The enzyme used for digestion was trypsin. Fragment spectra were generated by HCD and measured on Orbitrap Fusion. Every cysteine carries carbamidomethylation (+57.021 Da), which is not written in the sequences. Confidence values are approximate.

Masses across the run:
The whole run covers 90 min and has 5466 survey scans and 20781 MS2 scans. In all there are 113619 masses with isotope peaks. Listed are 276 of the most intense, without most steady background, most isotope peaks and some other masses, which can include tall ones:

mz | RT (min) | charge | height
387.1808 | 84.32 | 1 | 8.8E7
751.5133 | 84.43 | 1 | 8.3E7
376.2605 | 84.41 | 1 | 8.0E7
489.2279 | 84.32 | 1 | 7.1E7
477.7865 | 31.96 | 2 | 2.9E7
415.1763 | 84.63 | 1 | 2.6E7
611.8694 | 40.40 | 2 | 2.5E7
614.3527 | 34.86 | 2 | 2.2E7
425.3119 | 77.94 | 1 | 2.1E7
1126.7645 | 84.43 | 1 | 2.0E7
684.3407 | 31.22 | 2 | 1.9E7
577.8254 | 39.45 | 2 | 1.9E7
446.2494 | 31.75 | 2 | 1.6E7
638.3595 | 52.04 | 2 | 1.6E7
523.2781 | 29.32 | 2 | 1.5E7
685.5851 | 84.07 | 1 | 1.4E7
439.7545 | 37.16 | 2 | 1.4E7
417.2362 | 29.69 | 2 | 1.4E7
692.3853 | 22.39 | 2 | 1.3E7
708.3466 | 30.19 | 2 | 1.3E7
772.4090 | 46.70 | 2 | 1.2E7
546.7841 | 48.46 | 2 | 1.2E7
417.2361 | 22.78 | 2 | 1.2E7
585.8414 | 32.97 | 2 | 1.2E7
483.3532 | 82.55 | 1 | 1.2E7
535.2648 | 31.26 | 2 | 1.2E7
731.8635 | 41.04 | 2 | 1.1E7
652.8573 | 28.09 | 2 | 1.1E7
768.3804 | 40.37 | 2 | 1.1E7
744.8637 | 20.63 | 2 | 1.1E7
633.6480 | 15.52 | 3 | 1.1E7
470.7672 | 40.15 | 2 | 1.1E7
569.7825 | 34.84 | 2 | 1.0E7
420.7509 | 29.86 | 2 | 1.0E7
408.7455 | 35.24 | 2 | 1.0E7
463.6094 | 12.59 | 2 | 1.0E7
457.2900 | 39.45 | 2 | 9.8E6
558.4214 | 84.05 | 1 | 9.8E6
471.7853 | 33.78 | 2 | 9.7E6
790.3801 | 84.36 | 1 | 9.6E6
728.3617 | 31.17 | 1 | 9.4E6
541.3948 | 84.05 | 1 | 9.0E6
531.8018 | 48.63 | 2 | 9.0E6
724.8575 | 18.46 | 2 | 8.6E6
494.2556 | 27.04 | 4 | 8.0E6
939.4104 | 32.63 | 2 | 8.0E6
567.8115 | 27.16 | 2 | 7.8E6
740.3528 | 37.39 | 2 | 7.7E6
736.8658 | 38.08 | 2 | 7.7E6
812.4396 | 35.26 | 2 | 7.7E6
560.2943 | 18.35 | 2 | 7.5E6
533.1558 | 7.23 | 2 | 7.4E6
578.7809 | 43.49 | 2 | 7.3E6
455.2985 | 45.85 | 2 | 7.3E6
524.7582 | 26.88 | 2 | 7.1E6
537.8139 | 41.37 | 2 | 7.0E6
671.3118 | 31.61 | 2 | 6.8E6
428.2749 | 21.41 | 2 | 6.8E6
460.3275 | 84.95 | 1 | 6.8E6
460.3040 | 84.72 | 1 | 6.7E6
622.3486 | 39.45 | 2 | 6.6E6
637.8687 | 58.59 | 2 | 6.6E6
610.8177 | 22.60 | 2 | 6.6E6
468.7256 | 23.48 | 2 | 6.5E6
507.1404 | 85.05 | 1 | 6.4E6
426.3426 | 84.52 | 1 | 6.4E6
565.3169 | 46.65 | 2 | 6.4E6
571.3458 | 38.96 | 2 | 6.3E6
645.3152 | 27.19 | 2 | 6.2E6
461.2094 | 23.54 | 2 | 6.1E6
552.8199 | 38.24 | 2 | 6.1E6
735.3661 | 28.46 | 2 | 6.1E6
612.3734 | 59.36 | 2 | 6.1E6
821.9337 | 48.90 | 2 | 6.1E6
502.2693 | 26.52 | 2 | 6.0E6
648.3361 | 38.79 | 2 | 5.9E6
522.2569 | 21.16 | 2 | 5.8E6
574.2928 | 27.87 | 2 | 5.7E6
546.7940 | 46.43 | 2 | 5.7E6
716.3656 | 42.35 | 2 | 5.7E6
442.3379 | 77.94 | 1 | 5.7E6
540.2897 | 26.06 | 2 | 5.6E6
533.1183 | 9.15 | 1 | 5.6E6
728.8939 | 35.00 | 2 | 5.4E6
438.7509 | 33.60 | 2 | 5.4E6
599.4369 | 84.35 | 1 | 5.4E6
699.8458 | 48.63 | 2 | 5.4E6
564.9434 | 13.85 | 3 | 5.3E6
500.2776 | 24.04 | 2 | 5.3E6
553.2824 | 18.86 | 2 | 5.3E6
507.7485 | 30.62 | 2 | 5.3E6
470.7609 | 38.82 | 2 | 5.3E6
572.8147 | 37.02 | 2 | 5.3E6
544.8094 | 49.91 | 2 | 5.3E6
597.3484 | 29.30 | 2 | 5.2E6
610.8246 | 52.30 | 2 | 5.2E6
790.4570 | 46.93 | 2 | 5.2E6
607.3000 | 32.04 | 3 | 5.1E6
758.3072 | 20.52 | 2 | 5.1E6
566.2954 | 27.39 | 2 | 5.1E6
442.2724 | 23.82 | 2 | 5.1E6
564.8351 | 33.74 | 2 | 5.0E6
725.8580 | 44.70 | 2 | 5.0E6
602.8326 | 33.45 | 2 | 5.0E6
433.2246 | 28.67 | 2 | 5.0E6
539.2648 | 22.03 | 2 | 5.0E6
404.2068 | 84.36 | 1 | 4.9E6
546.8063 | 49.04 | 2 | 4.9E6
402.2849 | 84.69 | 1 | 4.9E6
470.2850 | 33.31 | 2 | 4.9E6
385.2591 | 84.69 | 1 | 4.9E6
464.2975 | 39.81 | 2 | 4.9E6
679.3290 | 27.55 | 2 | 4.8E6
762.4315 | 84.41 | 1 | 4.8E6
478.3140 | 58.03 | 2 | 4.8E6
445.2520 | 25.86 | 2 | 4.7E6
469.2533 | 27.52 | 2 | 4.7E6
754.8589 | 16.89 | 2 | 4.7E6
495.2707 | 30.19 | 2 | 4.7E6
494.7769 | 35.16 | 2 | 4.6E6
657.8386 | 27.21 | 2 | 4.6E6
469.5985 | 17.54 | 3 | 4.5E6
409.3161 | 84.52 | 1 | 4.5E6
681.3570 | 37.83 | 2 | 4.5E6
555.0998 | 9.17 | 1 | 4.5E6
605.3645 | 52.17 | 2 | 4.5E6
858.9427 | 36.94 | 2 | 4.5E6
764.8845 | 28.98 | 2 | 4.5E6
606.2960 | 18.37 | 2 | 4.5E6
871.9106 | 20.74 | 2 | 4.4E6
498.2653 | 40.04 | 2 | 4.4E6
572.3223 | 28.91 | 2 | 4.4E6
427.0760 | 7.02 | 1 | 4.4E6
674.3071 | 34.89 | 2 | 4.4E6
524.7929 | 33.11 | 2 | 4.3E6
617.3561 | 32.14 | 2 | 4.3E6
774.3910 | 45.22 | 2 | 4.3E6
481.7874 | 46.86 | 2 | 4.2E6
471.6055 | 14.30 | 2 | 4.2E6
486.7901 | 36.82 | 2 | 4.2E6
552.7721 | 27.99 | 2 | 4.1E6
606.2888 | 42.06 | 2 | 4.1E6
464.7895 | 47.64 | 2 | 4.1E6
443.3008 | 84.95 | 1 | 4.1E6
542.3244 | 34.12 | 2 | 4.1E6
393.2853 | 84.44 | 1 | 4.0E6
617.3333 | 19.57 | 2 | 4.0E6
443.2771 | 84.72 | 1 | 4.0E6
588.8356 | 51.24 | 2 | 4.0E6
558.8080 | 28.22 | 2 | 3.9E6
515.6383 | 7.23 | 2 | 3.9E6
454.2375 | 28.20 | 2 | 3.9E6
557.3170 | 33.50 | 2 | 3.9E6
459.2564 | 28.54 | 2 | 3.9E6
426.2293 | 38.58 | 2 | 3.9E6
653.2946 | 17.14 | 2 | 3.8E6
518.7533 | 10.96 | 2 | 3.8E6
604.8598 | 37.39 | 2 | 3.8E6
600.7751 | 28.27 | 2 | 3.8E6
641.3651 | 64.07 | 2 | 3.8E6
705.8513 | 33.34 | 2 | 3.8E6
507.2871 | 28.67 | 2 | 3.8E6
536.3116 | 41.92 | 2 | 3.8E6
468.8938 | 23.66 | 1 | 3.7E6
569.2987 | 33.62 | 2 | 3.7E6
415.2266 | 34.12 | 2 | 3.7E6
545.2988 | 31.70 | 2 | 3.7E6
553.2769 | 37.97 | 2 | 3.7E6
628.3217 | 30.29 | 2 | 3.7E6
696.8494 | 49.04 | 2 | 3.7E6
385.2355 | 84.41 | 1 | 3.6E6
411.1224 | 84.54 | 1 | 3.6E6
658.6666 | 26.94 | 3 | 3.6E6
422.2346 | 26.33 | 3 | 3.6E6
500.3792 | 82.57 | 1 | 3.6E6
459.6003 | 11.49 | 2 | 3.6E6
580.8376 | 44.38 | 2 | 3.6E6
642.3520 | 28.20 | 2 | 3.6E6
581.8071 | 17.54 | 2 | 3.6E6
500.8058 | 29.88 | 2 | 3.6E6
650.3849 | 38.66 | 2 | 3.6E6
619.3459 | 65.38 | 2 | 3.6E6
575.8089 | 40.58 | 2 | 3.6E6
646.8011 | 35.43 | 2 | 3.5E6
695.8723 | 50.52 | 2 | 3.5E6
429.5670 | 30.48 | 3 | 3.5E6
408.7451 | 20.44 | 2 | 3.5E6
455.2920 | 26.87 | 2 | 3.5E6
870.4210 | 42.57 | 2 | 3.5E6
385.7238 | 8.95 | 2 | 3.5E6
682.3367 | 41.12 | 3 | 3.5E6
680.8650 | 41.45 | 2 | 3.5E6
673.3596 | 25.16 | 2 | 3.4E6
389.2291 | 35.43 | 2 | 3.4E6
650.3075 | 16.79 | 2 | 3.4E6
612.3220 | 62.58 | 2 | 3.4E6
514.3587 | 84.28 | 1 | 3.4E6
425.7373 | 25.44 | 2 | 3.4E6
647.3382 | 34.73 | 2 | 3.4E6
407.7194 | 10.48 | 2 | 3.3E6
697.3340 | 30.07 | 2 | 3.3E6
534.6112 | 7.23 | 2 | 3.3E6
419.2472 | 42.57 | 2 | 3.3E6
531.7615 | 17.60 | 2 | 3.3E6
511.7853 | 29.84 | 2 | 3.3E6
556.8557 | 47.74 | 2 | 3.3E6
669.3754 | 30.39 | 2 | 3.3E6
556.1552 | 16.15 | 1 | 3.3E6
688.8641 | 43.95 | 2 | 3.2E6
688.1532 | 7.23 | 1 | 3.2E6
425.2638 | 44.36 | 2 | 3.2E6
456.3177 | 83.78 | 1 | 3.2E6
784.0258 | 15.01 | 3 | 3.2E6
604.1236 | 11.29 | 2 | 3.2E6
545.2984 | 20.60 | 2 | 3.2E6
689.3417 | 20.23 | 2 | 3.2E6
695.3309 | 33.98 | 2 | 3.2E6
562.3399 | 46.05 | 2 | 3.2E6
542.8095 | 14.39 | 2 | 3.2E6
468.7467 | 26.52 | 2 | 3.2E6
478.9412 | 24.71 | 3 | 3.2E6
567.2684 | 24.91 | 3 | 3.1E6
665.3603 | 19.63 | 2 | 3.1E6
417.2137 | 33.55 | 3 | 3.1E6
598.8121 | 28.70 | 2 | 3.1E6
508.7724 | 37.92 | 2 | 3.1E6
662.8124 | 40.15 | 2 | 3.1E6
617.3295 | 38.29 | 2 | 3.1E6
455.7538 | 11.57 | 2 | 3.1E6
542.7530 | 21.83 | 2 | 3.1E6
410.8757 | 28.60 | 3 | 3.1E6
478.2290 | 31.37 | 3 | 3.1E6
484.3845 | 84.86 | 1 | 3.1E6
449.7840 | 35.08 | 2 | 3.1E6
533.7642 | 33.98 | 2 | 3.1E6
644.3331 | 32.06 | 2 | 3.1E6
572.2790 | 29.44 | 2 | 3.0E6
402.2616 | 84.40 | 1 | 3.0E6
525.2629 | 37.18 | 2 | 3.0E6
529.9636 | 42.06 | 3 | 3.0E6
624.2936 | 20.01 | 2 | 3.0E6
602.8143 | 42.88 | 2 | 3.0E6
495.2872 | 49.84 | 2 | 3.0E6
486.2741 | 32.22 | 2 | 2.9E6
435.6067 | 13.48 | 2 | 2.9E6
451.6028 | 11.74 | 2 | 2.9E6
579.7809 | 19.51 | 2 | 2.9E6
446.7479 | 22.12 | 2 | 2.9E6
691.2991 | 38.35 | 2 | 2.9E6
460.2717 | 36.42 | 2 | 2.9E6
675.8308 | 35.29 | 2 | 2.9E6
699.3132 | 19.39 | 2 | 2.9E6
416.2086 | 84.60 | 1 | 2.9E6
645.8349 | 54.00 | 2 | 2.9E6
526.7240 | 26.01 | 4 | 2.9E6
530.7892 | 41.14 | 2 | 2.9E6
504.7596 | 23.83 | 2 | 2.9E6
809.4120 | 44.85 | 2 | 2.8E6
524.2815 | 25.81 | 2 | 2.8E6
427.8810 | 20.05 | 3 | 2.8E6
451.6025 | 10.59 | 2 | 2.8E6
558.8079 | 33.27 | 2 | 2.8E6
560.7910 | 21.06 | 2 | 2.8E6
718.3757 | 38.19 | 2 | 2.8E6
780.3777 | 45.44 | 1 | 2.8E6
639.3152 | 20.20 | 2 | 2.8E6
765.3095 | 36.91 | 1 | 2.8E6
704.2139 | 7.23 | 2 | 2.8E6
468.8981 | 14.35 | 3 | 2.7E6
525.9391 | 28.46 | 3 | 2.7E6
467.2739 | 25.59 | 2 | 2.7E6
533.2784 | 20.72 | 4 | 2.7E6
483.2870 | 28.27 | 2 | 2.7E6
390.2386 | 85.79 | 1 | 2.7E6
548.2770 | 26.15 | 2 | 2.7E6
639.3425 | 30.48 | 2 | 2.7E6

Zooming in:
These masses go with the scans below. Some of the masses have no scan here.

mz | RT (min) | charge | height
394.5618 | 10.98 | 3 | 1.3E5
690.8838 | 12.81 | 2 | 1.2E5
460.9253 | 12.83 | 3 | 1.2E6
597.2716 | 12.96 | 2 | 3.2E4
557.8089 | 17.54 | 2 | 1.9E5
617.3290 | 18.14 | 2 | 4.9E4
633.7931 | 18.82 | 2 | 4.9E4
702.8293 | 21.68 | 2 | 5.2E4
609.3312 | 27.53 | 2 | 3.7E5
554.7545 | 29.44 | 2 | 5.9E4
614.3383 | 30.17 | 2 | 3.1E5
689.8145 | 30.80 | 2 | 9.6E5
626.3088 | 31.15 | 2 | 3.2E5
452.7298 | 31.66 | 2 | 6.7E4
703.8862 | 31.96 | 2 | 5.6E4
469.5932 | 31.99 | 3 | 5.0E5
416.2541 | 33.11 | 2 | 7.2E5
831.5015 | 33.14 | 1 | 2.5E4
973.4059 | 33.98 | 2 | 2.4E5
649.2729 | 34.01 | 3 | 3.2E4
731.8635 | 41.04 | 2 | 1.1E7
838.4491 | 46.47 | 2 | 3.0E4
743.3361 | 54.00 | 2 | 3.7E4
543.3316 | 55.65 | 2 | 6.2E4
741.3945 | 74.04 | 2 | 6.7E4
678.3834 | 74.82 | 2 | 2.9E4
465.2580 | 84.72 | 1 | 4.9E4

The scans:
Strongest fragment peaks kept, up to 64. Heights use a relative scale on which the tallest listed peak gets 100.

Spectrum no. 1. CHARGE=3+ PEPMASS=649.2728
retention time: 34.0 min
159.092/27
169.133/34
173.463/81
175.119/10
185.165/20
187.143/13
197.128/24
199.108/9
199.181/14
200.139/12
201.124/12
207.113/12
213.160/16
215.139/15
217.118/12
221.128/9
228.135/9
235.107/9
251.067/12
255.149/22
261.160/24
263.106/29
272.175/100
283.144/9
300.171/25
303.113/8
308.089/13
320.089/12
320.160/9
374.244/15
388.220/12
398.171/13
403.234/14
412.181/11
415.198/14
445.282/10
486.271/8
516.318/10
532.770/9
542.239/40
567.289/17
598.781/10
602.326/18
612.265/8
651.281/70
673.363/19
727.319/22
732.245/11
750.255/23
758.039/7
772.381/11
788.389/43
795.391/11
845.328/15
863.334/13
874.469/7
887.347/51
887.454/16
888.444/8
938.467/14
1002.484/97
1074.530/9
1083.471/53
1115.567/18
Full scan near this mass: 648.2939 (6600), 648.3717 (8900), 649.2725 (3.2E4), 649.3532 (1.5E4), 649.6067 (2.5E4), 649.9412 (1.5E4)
Peptide: TCECQAIPVCCGTAYR (prob. 0.90)
Labelled peaks: 175.12 = y1, 542.24 = y9^2+, 567.29 = y5, 598.78 = y10^2+, 727.32 = y6, 732.25 = b6-18, 750.26 = b6, 845.33 = b7-18, 863.33 = b7, 887.35 = y7, 1083.47 = y9

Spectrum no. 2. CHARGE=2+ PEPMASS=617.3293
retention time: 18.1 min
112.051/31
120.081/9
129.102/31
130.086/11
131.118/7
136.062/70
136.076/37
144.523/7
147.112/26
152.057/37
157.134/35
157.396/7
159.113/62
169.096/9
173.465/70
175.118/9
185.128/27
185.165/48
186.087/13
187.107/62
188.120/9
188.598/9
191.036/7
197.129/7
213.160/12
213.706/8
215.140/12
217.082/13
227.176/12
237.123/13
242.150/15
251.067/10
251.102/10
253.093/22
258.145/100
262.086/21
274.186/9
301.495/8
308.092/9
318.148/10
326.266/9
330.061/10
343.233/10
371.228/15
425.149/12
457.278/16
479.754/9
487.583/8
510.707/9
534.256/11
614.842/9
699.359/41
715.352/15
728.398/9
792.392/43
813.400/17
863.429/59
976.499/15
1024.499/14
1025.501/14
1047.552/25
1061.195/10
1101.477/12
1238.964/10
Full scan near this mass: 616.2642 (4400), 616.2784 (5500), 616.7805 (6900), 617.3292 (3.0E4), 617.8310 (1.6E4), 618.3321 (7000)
Peptide: SVAIASTM[+15.9949]GPGVK (prob. 0.99)
Labelled peaks: 129.10 = y1-18, 130.09 = y1-17, 147.11 = y1, 159.11 = a2, 169.10 = b2-18, 187.11 = b2, 258.15 = b3, 343.23 = a4, 371.23 = b4, 457.28 = y5, 479.75 = y10-18^2+, 728.40 = y8-64, 792.39 = y8, 863.43 = y9, 1047.55 = y11

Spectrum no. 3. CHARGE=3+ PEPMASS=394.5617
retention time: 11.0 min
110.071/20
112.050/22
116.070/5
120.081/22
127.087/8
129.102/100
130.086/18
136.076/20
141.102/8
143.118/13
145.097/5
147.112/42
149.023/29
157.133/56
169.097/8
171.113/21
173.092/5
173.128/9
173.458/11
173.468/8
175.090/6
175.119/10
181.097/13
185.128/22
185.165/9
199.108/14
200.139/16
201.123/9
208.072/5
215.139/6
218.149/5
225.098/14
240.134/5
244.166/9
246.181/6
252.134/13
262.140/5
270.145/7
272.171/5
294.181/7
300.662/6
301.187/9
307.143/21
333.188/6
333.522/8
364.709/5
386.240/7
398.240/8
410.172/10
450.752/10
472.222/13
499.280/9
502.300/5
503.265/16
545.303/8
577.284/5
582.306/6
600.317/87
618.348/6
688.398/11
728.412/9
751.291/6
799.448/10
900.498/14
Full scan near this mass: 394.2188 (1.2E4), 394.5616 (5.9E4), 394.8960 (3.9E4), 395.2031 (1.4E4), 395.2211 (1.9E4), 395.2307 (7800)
Peptide: IAPTAKPPVCK (prob. 0.99)
Labelled peaks: 129.10 = y1-18, 130.09 = y1-17, 147.11 = y1, 157.13 = a2, 185.13 = b2, 252.13 = y4^2+, 270.15 = int(APT), 294.18 = int(PPV), 300.66 = y5^2+, 301.19 = int(TAK), 307.14 = y2, 333.19 = y9^3+, 333.52 = y9^3+ isotope, 364.71 = y6^2+, 398.24 = int(PTAK), 450.75 = y8^2+, 499.28 = y9^2+, 503.27 = y4, 600.32 = y5, 728.41 = y6, 799.45 = y7, 900.50 = y8

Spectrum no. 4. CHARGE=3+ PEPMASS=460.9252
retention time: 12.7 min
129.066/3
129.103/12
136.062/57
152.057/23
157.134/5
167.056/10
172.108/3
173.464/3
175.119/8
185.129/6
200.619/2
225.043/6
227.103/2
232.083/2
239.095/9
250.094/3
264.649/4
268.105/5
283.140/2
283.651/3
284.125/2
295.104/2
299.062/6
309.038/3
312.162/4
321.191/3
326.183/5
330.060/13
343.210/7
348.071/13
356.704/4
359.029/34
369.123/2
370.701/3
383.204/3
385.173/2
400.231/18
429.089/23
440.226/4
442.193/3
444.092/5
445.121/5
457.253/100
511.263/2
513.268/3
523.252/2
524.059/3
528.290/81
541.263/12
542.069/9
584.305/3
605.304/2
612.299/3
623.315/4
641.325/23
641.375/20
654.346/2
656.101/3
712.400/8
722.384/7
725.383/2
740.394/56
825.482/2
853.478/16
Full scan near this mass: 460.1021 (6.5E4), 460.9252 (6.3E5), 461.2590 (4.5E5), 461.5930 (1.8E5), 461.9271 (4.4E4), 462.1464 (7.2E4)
Peptide: PAKEGTGVIAGGPAR (prob. 0.99)
Labelled peaks: 129.07 = int(AG), 157.13 = int(IA-28), 172.11 = y3^2+, 175.12 = y1, 185.13 = int(IA), 200.62 = y4^2+, 264.65 = y6^2+, 283.14 = int(AGGP), 283.65 = b6-18^2+, 312.16 = b7-18^2+, 321.19 = y7^2+, 326.18 = y3-17, 343.21 = y3, 370.70 = b8^2+, 383.20 = y4-17, 400.23 = y4, 440.23 = y5-17, 457.25 = y5, 511.26 = y6-17, 528.29 = y6, 584.31 = b6, 623.32 = b7-18, 641.33 = b7, 641.38 = y7, 712.40 = a8, 722.38 = b8-18, 740.39 = b8, 825.48 = a9, 853.48 = b9

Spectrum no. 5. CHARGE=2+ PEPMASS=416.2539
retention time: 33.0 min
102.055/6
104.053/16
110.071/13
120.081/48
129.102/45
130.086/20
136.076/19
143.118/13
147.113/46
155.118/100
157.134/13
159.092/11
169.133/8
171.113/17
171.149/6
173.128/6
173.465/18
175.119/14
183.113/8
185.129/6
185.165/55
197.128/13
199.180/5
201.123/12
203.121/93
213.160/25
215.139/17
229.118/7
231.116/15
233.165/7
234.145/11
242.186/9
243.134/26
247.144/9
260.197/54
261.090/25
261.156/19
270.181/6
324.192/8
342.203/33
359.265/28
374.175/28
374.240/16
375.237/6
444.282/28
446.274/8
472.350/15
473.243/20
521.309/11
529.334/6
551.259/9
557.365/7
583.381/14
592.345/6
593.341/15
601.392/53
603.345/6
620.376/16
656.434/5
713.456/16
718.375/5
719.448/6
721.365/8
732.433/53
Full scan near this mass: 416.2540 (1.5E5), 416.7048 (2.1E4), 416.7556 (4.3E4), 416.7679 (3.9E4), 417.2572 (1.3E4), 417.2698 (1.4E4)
Peptide: VMEIVLK (prob. 0.99)
Labelled peaks: 102.06 = Imm-E, 104.05 = Imm-M, 129.10 = y1-18, 130.09 = y1-17, 147.11 = y1, 203.12 = a2, 231.12 = b2, 242.19 = y2-18, 260.20 = y2, 324.19 = int(EIV-18), 342.20 = int(EIV), 359.27 = y3, 374.18 = int(MEI), 472.35 = y4, 473.24 = b4, 583.38 = y5-18, 601.39 = y5, 732.43 = y6

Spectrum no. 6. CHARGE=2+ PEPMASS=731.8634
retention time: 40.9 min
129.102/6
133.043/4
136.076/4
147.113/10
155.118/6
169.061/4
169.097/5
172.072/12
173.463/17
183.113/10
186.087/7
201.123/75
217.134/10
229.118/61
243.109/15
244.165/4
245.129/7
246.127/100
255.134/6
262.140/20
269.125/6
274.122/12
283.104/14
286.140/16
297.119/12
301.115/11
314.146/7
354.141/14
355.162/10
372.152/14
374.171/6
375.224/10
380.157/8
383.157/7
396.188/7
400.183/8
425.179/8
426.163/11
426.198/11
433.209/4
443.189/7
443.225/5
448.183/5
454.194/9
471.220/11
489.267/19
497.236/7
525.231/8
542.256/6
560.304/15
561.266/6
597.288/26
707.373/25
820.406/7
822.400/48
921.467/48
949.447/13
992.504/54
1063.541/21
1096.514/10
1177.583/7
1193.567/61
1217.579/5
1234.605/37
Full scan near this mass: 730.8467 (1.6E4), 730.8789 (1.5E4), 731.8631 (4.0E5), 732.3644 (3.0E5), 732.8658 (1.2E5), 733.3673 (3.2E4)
Peptide: not identified

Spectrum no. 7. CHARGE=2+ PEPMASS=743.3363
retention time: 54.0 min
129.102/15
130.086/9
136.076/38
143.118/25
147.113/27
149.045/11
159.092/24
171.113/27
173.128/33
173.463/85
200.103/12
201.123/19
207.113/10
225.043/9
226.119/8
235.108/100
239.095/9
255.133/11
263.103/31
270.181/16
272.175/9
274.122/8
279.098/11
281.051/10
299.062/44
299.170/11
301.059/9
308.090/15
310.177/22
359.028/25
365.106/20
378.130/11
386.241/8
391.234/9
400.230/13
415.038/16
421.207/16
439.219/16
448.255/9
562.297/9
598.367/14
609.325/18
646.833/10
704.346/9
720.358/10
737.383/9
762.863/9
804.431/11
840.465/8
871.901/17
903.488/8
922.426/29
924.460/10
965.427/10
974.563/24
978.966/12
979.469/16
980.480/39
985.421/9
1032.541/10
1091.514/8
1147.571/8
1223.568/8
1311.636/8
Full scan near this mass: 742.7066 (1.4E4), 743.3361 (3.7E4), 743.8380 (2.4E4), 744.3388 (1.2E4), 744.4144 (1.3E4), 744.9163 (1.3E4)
Peptide: DFDQGWQGIEYK (prob. 0.99)
Labelled peaks: 129.10 = y1-18, 130.09 = y1-17, 136.08 = Imm-Y, 147.11 = y1, 159.09 = Imm-W, 235.11 = a2, 263.10 = b2, 299.17 = int(QGI), 310.18 = y2, 378.13 = b3, 421.21 = y3-18, 439.22 = y3, 609.33 = y5, 720.36 = y6-17, 737.38 = y6, 980.48 = y8, 1091.51 = y9-17, 1223.57 = y10

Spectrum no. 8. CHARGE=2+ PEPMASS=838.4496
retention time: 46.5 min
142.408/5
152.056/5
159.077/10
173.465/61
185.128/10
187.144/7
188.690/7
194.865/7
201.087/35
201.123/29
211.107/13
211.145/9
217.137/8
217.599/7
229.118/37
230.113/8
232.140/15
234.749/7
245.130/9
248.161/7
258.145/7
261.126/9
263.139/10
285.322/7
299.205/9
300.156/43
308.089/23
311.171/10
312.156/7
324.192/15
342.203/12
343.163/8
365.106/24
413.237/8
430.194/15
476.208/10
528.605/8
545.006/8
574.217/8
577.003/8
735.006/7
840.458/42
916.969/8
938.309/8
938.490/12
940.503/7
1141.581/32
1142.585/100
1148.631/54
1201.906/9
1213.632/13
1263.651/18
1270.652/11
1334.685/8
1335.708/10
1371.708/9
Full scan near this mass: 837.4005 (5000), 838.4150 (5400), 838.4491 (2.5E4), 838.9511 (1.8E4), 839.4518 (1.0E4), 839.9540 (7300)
Peptide: EVLADPIYNNTVVTK (prob. 0.90)
Labelled peaks: 201.12 = a2, 211.11 = b2-18, 229.12 = b2, 248.16 = y2, 300.16 = int(LAD), 324.19 = b3-18, 342.20 = b3, 413.24 = b4, 938.49 = y8, 1148.63 = y10, 1263.65 = y11, 1334.69 = y12

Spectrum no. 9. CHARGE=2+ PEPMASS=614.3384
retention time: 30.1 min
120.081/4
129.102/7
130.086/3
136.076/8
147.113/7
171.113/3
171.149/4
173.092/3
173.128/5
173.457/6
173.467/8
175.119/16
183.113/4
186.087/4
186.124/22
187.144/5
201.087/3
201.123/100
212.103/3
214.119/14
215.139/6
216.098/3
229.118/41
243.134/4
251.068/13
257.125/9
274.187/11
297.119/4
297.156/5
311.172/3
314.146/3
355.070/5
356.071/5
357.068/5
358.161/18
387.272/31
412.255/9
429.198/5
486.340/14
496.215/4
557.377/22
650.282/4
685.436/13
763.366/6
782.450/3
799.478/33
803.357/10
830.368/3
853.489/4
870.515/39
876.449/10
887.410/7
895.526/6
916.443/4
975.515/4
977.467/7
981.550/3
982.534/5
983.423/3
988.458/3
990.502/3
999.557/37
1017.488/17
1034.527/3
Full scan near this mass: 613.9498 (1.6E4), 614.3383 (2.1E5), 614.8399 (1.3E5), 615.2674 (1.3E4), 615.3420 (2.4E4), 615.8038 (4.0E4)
Peptide: DIEANQAVIVR (prob. 0.99)
Labelled peaks: 171.11 = int(AV), 173.09 = int(EA-28), 175.12 = y1, 186.09 = int(AN), 201.09 = int(EA), 201.12 = a2, 215.14 = int(IE-28), 229.12 = b2, 243.13 = int(IE), 274.19 = y2, 314.15 = int(ANQ), 358.16 = b3, 387.27 = y3, 412.26 = int(QAVI), 429.20 = b4, 486.34 = y4, 557.38 = y5, 685.44 = y6, 782.45 = y7-17, 799.48 = y7, 853.49 = y8-17, 870.52 = y8, 981.55 = y9-18, 982.53 = y9-17, 999.56 = y9

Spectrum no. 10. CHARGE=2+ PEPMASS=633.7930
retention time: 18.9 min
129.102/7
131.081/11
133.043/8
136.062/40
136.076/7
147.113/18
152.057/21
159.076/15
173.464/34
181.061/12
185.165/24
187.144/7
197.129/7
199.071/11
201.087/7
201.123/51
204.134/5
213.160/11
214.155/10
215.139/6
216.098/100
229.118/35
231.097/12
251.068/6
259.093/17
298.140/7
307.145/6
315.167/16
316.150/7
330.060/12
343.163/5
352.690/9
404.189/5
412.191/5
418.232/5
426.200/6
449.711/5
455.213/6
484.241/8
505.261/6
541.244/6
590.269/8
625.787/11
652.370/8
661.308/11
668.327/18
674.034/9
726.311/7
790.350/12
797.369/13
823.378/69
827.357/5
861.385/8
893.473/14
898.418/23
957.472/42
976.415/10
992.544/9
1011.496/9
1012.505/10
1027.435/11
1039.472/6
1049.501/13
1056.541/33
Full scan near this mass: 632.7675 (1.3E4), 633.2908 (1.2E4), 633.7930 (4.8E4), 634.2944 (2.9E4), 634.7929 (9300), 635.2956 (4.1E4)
Peptide: DLSQPGQYACK (prob. 0.99)
Labelled peaks: 129.10 = y1-18, 133.04 = Imm-C(cam), 136.08 = Imm-Y, 147.11 = y1, 201.12 = a2, 229.12 = b2, 298.14 = b3-18, 307.15 = y2, 316.15 = b3, 412.19 = y7^2+, 426.20 = b4-18, 541.24 = y4, 823.38 = y7

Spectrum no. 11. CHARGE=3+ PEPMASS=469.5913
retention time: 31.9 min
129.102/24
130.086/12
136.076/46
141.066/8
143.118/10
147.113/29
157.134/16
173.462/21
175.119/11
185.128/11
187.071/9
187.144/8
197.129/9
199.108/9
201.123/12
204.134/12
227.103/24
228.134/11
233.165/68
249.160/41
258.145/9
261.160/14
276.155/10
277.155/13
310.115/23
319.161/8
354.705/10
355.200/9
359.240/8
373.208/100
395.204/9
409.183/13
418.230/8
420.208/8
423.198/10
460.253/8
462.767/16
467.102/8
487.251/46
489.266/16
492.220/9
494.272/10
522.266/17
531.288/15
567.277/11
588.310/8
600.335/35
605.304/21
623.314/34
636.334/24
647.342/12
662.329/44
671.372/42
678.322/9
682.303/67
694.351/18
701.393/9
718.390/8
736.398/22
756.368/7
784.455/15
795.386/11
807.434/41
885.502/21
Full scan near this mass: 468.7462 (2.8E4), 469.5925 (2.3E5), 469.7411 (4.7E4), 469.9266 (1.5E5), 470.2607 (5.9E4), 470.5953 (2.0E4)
Peptide: LGDHVTLALNPEK (prob. 0.99)
Labelled peaks: 129.10 = y1-18, 130.09 = y1-17, 143.12 = a2, 147.11 = y1, 157.13 = int(LA-28), 185.13 = int(LA), 199.11 = int(PE-28), 201.12 = int(VT), 227.10 = int(PE), 228.13 = int(LN), 258.15 = a3, 276.16 = y2, 310.12 = int(GDH), 355.20 = y3-18, 373.21 = y3, 395.20 = a4, 409.18 = int(GDHV), 423.20 = b4, 487.25 = y4, 494.27 = a5, 522.27 = b5, 600.34 = y5, 605.30 = b6-18, 623.31 = b6, 647.34 = y12^2+, 671.37 = y6, 718.39 = b7-18, 736.40 = b7, 784.46 = y7, 807.43 = b8, 885.50 = y8

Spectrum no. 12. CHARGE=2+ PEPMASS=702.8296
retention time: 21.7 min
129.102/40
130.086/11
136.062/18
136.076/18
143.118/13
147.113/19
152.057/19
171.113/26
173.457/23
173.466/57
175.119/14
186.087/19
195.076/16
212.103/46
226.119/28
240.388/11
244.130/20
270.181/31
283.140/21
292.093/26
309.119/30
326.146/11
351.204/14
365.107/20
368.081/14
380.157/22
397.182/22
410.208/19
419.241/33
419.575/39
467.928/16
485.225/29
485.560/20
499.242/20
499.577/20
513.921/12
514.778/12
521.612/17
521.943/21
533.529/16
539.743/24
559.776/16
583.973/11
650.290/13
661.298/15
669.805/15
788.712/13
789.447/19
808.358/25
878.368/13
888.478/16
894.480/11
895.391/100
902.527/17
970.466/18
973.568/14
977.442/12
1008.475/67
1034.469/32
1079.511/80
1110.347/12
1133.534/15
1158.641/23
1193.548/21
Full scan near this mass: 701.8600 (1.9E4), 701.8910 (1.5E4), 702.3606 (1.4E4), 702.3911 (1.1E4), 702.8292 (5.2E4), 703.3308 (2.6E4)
Peptide: NPNAISNEEFNR (prob. 0.98)
Labelled peaks: 175.12 = y1, 195.08 = b2-17, 212.10 = b2, 283.14 = int(PNA), 309.12 = b3-17, 326.15 = b3, 380.16 = b4-17, 397.18 = b4, 808.36 = y6, 878.37 = y7-17, 895.39 = y7, 1008.48 = y8, 1079.51 = y9, 1193.55 = y10

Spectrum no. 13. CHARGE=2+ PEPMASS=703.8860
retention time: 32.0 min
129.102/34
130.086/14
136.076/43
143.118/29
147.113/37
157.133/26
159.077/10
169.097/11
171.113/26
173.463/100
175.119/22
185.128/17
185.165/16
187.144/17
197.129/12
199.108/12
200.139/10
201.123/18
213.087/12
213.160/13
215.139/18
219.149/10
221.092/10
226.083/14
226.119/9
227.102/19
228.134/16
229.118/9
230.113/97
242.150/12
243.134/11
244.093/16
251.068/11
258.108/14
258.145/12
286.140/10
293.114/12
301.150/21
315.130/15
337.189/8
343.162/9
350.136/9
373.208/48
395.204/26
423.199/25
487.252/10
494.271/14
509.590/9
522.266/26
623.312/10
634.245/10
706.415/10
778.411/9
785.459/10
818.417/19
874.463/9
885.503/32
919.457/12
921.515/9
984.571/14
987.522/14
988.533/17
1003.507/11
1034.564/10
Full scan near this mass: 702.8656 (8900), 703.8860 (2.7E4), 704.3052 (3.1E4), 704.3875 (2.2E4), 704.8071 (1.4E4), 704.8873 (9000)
The same neutral mass as scan 11, at another charge and at about the same time. Recurring here: scan 11's b4, b5, b6, y1, y3, y4 and y8.
Peptide: LGDHVTLALNPEK (prob. 0.99)
Labelled peaks: 129.10 = y1-18, 130.09 = y1-17, 143.12 = a2, 147.11 = y1, 171.11 = b2, 258.15 = a3, 286.14 = b3, 373.21 = y3, 395.20 = a4, 423.20 = b4, 487.25 = y4, 494.27 = a5, 522.27 = b5, 623.31 = b6, 885.50 = y8, 984.57 = y9, 1034.56 = b10

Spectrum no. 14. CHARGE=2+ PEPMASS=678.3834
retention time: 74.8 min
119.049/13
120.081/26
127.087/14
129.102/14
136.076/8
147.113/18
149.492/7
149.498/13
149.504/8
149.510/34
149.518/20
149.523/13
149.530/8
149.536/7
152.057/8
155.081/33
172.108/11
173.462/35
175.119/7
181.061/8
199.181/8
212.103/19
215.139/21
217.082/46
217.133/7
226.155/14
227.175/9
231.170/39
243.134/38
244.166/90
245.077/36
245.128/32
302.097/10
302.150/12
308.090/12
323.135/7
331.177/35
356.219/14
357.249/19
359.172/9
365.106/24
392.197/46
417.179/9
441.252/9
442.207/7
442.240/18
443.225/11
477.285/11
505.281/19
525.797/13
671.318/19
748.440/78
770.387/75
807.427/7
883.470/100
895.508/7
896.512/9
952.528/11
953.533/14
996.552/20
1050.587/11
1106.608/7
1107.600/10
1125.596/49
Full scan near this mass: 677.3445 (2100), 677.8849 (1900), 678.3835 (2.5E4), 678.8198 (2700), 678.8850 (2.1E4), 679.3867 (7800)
Peptide: KGDAAPMVIIELV (prob. 0.90)
Labelled peaks: 231.17 = y2, 356.22 = int(IIE), 441.25 = int(PMVI), 442.24 = b9^2+, 443.23 = b5, 671.32 = b7, 770.39 = b8, 883.47 = b9, 996.55 = b10, 1125.60 = b11

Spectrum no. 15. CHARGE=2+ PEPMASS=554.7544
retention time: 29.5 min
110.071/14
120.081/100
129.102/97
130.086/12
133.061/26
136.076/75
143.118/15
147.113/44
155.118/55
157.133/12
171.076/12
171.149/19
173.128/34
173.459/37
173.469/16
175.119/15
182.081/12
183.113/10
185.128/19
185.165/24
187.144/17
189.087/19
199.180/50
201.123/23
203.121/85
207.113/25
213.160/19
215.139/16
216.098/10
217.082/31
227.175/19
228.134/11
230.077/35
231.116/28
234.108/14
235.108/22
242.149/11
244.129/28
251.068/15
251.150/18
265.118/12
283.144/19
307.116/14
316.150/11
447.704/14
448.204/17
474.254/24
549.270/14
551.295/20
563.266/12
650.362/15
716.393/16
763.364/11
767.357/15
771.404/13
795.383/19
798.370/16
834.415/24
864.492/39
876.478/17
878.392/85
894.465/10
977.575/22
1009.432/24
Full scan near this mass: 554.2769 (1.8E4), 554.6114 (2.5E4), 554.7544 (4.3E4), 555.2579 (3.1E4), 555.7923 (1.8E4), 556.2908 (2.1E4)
Peptide: VMDDVEAAMK (prob. 0.99)
Labelled peaks: 129.10 = y1-18, 130.09 = y1-17, 147.11 = y1, 203.12 = a2, 231.12 = b2, 549.27 = y5, 763.36 = y7, 878.39 = y8, 1009.43 = y9

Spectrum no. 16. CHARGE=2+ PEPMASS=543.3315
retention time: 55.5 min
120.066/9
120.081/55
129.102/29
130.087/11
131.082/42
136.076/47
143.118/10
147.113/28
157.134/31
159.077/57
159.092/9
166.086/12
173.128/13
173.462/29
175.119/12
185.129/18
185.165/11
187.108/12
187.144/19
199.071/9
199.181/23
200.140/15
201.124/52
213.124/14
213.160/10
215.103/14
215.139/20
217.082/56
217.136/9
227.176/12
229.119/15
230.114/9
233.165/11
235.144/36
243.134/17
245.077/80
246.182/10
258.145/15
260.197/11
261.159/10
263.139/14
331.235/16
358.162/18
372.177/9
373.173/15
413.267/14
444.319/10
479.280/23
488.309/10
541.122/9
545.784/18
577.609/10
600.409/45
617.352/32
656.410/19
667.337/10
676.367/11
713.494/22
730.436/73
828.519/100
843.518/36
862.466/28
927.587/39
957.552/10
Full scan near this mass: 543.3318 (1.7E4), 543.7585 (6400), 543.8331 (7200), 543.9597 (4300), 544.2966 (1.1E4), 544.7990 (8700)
Peptide: SAVDLGVLALK (prob. 0.99)
Labelled peaks: 129.10 = y1-18, 130.09 = y1-17, 131.08 = a2, 147.11 = y1, 159.08 = b2, 258.15 = b3, 260.20 = y2, 331.24 = y3, 373.17 = b4, 444.32 = y4, 600.41 = y6, 713.49 = y7, 828.52 = y8, 927.59 = y9

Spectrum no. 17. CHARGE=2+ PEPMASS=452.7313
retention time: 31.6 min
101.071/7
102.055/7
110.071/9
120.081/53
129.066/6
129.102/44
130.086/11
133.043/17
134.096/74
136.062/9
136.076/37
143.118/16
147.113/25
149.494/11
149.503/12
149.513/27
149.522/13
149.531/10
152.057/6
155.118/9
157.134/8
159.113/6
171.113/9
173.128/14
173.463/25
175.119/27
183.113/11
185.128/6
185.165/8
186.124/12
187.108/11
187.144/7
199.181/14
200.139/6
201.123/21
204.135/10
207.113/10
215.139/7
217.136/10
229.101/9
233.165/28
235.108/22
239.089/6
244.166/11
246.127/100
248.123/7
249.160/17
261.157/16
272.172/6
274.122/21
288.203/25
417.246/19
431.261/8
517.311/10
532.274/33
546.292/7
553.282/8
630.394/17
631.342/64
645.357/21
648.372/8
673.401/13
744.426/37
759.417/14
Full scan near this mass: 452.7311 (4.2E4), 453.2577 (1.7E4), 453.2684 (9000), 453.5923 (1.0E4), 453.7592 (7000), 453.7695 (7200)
Peptide: CLVDELR (prob. 0.95)
Labelled peaks: 102.06 = Imm-E, 133.04 = a1, 175.12 = y1, 246.13 = a2, 274.12 = b2, 288.20 = y2, 417.25 = y3, 532.27 = y4, 631.34 = y5, 744.43 = y6

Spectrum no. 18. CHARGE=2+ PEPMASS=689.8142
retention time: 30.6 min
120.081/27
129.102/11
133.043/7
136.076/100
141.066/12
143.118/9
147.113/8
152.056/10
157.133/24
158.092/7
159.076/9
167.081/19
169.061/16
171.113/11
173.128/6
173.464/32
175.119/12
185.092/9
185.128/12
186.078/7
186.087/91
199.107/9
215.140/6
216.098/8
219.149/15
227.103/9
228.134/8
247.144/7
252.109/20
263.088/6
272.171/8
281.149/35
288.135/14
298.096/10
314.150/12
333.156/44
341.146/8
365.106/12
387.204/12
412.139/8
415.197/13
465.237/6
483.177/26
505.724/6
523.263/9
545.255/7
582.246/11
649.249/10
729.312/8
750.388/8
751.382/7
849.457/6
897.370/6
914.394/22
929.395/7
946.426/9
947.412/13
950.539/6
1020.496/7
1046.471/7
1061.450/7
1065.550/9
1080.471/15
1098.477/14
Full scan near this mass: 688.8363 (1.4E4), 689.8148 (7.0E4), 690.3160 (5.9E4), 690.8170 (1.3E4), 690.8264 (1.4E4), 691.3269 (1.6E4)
Peptide: ANFVACHNPSYV (prob. 0.80)
Labelled peaks: 120.08 = Imm-F, 133.04 = Imm-C(cam), 136.08 = Imm-Y, 143.12 = int(VA-28), 158.09 = a2, 167.08 = int(PS-18), 169.06 = b2-17, 171.11 = int(VA), 185.09 = int(PS), 186.09 = b2, 219.15 = int(FV-28), 247.14 = int(FV), 252.11 = int(HN), 281.15 = y2, 298.10 = int(CH), 333.16 = b3, 412.14 = int(CHN), 415.20 = b4-17, 465.24 = y4, 483.18 = int(ACHN), 897.37 = b8-17, 914.39 = b8, 929.40 = y8-18, 947.41 = y8, 1046.47 = y9, 1080.47 = b10-18, 1098.48 = b10

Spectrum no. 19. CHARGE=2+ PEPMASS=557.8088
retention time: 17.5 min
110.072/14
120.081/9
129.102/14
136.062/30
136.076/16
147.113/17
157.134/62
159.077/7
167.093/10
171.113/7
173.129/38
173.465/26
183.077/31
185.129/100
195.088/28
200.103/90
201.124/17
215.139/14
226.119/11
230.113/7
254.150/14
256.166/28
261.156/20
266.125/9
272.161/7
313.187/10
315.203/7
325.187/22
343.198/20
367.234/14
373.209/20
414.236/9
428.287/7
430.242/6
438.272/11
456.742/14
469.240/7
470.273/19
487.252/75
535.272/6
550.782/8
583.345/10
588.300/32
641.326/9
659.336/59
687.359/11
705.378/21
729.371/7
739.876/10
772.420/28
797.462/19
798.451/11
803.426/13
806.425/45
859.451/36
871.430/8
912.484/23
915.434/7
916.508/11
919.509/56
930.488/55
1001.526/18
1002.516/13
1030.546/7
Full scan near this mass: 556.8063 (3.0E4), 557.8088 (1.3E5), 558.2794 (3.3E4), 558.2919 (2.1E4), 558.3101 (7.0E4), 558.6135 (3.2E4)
Peptide: LAASLATPENK (prob. 0.99)
Labelled peaks: 129.10 = y1-18, 147.11 = y1, 157.13 = a2, 159.08 = int(AS), 173.13 = int(SL-28), 185.13 = b2, 201.12 = int(SL), 230.11 = int(AAS), 254.15 = int(ASL-18), 256.17 = b3, 261.16 = y2, 272.16 = int(ASL), 315.20 = a4, 325.19 = b4-18, 343.20 = b4, 373.21 = int(SLAT), 438.27 = b5-18, 456.74 = y9-18^2+, 469.24 = y4-18, 487.25 = y4, 588.30 = y5, 641.33 = y6-18, 659.34 = y6, 772.42 = y7, 859.45 = y8, 912.48 = y9-18, 930.49 = y9, 1001.53 = y10

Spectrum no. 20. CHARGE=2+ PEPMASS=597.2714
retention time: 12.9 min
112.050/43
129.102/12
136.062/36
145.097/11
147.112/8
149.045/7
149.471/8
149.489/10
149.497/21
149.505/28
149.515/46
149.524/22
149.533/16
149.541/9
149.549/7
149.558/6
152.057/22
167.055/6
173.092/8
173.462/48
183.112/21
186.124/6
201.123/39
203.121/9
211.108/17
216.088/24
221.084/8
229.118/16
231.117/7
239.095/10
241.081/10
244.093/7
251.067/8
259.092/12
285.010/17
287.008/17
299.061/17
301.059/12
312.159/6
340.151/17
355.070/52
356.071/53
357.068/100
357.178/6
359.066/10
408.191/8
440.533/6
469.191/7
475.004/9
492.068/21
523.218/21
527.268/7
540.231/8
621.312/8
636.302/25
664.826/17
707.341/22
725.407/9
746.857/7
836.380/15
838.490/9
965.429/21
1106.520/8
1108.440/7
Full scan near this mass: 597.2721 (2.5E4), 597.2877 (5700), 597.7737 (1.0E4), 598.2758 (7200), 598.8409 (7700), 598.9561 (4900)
Peptide: EVEEAIDNM[+15.9949]K (prob. 0.99)
Labelled peaks: 129.10 = y1-18, 147.11 = y1, 201.12 = a2, 211.11 = b2-18, 229.12 = b2, 340.15 = b3-18, 408.19 = y3, 469.19 = b4-18, 523.22 = y4, 540.23 = b5-18, 636.30 = y5, 707.34 = y6, 836.38 = y7, 965.43 = y8

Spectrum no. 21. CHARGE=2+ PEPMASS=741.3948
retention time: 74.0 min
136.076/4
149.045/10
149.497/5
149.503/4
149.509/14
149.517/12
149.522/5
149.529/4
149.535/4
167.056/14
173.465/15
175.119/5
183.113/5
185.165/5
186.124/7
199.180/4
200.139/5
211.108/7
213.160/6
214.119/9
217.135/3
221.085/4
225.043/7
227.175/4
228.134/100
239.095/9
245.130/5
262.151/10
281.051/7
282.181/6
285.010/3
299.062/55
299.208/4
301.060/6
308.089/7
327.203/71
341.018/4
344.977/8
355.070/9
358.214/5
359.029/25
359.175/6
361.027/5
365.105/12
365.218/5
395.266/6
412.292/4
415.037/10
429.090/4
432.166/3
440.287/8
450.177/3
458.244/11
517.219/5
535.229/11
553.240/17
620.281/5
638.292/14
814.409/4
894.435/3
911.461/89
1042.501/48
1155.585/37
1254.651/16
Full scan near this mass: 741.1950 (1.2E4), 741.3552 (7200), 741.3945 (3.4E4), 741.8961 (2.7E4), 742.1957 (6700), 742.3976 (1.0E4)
Peptide: LNVIMPFLYESR (prob. 0.50); INVIMPFLYESR (prob. 0.50)
Labelled peaks (top candidate): 136.08 = Imm-Y, 175.12 = y1, 185.17 = int(VI-28), 186.12 = int(NV-28), 200.14 = a2, 211.11 = b2-17, 213.16 = int(VI), 214.12 = int(NV), 217.14 = int(IM-28), 228.13 = b2, 245.13 = int(IM), 262.15 = y2, 299.21 = a3, 327.20 = b3, 358.21 = int(PFL), 412.29 = a4, 440.29 = b4, 458.24 = int(NVIM), 814.41 = y6, 894.44 = y7-17, 911.46 = y7, 1042.50 = y8, 1155.59 = y9, 1254.65 = y10

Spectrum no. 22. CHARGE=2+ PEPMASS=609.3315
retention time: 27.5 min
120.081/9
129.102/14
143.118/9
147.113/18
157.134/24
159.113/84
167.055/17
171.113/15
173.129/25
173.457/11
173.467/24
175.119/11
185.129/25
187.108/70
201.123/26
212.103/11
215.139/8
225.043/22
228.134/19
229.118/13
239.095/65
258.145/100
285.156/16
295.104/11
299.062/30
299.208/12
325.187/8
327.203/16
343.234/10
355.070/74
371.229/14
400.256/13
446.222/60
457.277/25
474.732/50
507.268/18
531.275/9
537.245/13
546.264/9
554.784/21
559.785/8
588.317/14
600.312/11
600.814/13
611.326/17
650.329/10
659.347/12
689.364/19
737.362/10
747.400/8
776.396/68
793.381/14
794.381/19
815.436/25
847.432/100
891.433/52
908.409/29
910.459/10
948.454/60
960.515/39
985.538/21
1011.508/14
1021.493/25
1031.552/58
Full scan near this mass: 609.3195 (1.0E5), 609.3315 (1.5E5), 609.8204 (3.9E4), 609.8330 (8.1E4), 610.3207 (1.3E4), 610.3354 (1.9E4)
Against scan 2, the neutral mass is about 16.00 Da lighter. The peaks in common include scan 2's b2, b3, b4, y1 and y5. Moved by the same mass: that scan's y8 to 776.40, y9 to 847.43, y11 to 1031.55.
Peptide: SVAIASTMGPGVK (prob. 0.99)
Labelled peaks: 129.10 = y1-18, 147.11 = y1, 159.11 = a2, 187.11 = b2, 212.10 = int(GPG), 258.15 = b3, 343.23 = a4, 371.23 = b4, 400.26 = y4, 457.28 = y5, 588.32 = y6, 600.81 = precursor-17^2+, 689.36 = y7, 776.40 = y8, 847.43 = y9, 960.52 = y10, 1031.55 = y11
Probably co-isolated: VGIGPGSICTTR [z=2] - 175.12 = y1, 327.20 = b4, 537.25 = y4, 650.33 = y5, 737.36 = y6, 794.38 = y7, 891.43 = y8, 948.45 = y9

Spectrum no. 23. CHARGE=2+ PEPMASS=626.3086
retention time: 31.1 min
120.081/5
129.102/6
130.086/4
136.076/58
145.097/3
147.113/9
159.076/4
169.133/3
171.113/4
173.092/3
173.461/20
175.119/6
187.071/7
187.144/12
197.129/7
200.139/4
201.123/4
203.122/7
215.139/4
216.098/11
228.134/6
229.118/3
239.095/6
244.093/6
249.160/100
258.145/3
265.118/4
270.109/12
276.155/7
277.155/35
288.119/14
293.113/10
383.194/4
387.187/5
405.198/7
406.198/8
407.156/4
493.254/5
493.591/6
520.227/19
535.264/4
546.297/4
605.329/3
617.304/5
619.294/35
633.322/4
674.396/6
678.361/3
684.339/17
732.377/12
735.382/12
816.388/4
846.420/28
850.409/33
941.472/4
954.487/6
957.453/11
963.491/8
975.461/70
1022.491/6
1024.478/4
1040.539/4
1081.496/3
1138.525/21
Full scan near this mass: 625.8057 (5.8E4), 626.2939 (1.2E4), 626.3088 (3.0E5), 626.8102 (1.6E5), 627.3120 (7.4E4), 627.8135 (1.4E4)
Peptide: LYENIVDEEK (prob. 0.99)
Labelled peaks: 129.10 = y1-18, 130.09 = y1-17, 136.08 = Imm-Y, 147.11 = y1, 200.14 = int(NI-28), 216.10 = int(EN-28), 228.13 = int(NI), 244.09 = int(EN), 249.16 = a2, 258.15 = y2-18, 265.12 = int(YE-28), 276.16 = y2, 277.16 = b2, 293.11 = int(YE), 387.19 = y3-18, 405.20 = y3, 406.20 = b3, 407.16 = int(YEN), 520.23 = y4, 605.33 = a5, 617.30 = precursor-18^2+, 619.29 = y5, 633.32 = b5, 732.38 = y6, 846.42 = y7, 957.45 = y8-18, 975.46 = y8, 1138.53 = y9
Probably co-isolated: DATIDGSTMIAR [z=2] - 175.12 = y1, 187.07 = b2, 288.12 = b3, 678.36 = y6, 735.38 = y7, 850.41 = y8, 963.49 = y9

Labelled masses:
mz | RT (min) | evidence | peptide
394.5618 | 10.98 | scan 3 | IAPTAKPPVCK
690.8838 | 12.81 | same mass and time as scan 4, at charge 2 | PAKEGTGVIAGGPAR
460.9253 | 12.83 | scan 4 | PAKEGTGVIAGGPAR
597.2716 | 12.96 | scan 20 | EVEEAIDNM[+15.9949]K
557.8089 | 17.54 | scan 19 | LAASLATPENK
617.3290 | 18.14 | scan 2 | SVAIASTM[+15.9949]GPGVK
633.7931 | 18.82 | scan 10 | DLSQPGQYACK
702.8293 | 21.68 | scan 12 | NPNAISNEEFNR
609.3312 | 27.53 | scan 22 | SVAIASTMGPGVK
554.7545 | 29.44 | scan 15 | VMDDVEAAMK
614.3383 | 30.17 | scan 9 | DIEANQAVIVR
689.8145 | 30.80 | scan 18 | ANFVACHNPSYV (uncertain)
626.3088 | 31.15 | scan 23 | LYENIVDEEK
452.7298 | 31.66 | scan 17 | CLVDELR
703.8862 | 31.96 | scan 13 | LGDHVTLALNPEK
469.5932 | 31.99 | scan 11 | LGDHVTLALNPEK
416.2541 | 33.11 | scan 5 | VMEIVLK
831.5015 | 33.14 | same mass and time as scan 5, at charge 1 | VMEIVLK
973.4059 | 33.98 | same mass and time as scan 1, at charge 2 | TCECQAIPVCCGTAYR
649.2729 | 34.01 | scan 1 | TCECQAIPVCCGTAYR
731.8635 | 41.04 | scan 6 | unknown
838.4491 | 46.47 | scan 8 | EVLADPIYNNTVVTK
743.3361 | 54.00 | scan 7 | DFDQGWQGIEYK
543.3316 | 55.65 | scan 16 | SAVDLGVLALK
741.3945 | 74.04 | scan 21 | LNVIMPFLYESR (I or L uncertain)
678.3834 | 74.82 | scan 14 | KGDAAPMVIIELV
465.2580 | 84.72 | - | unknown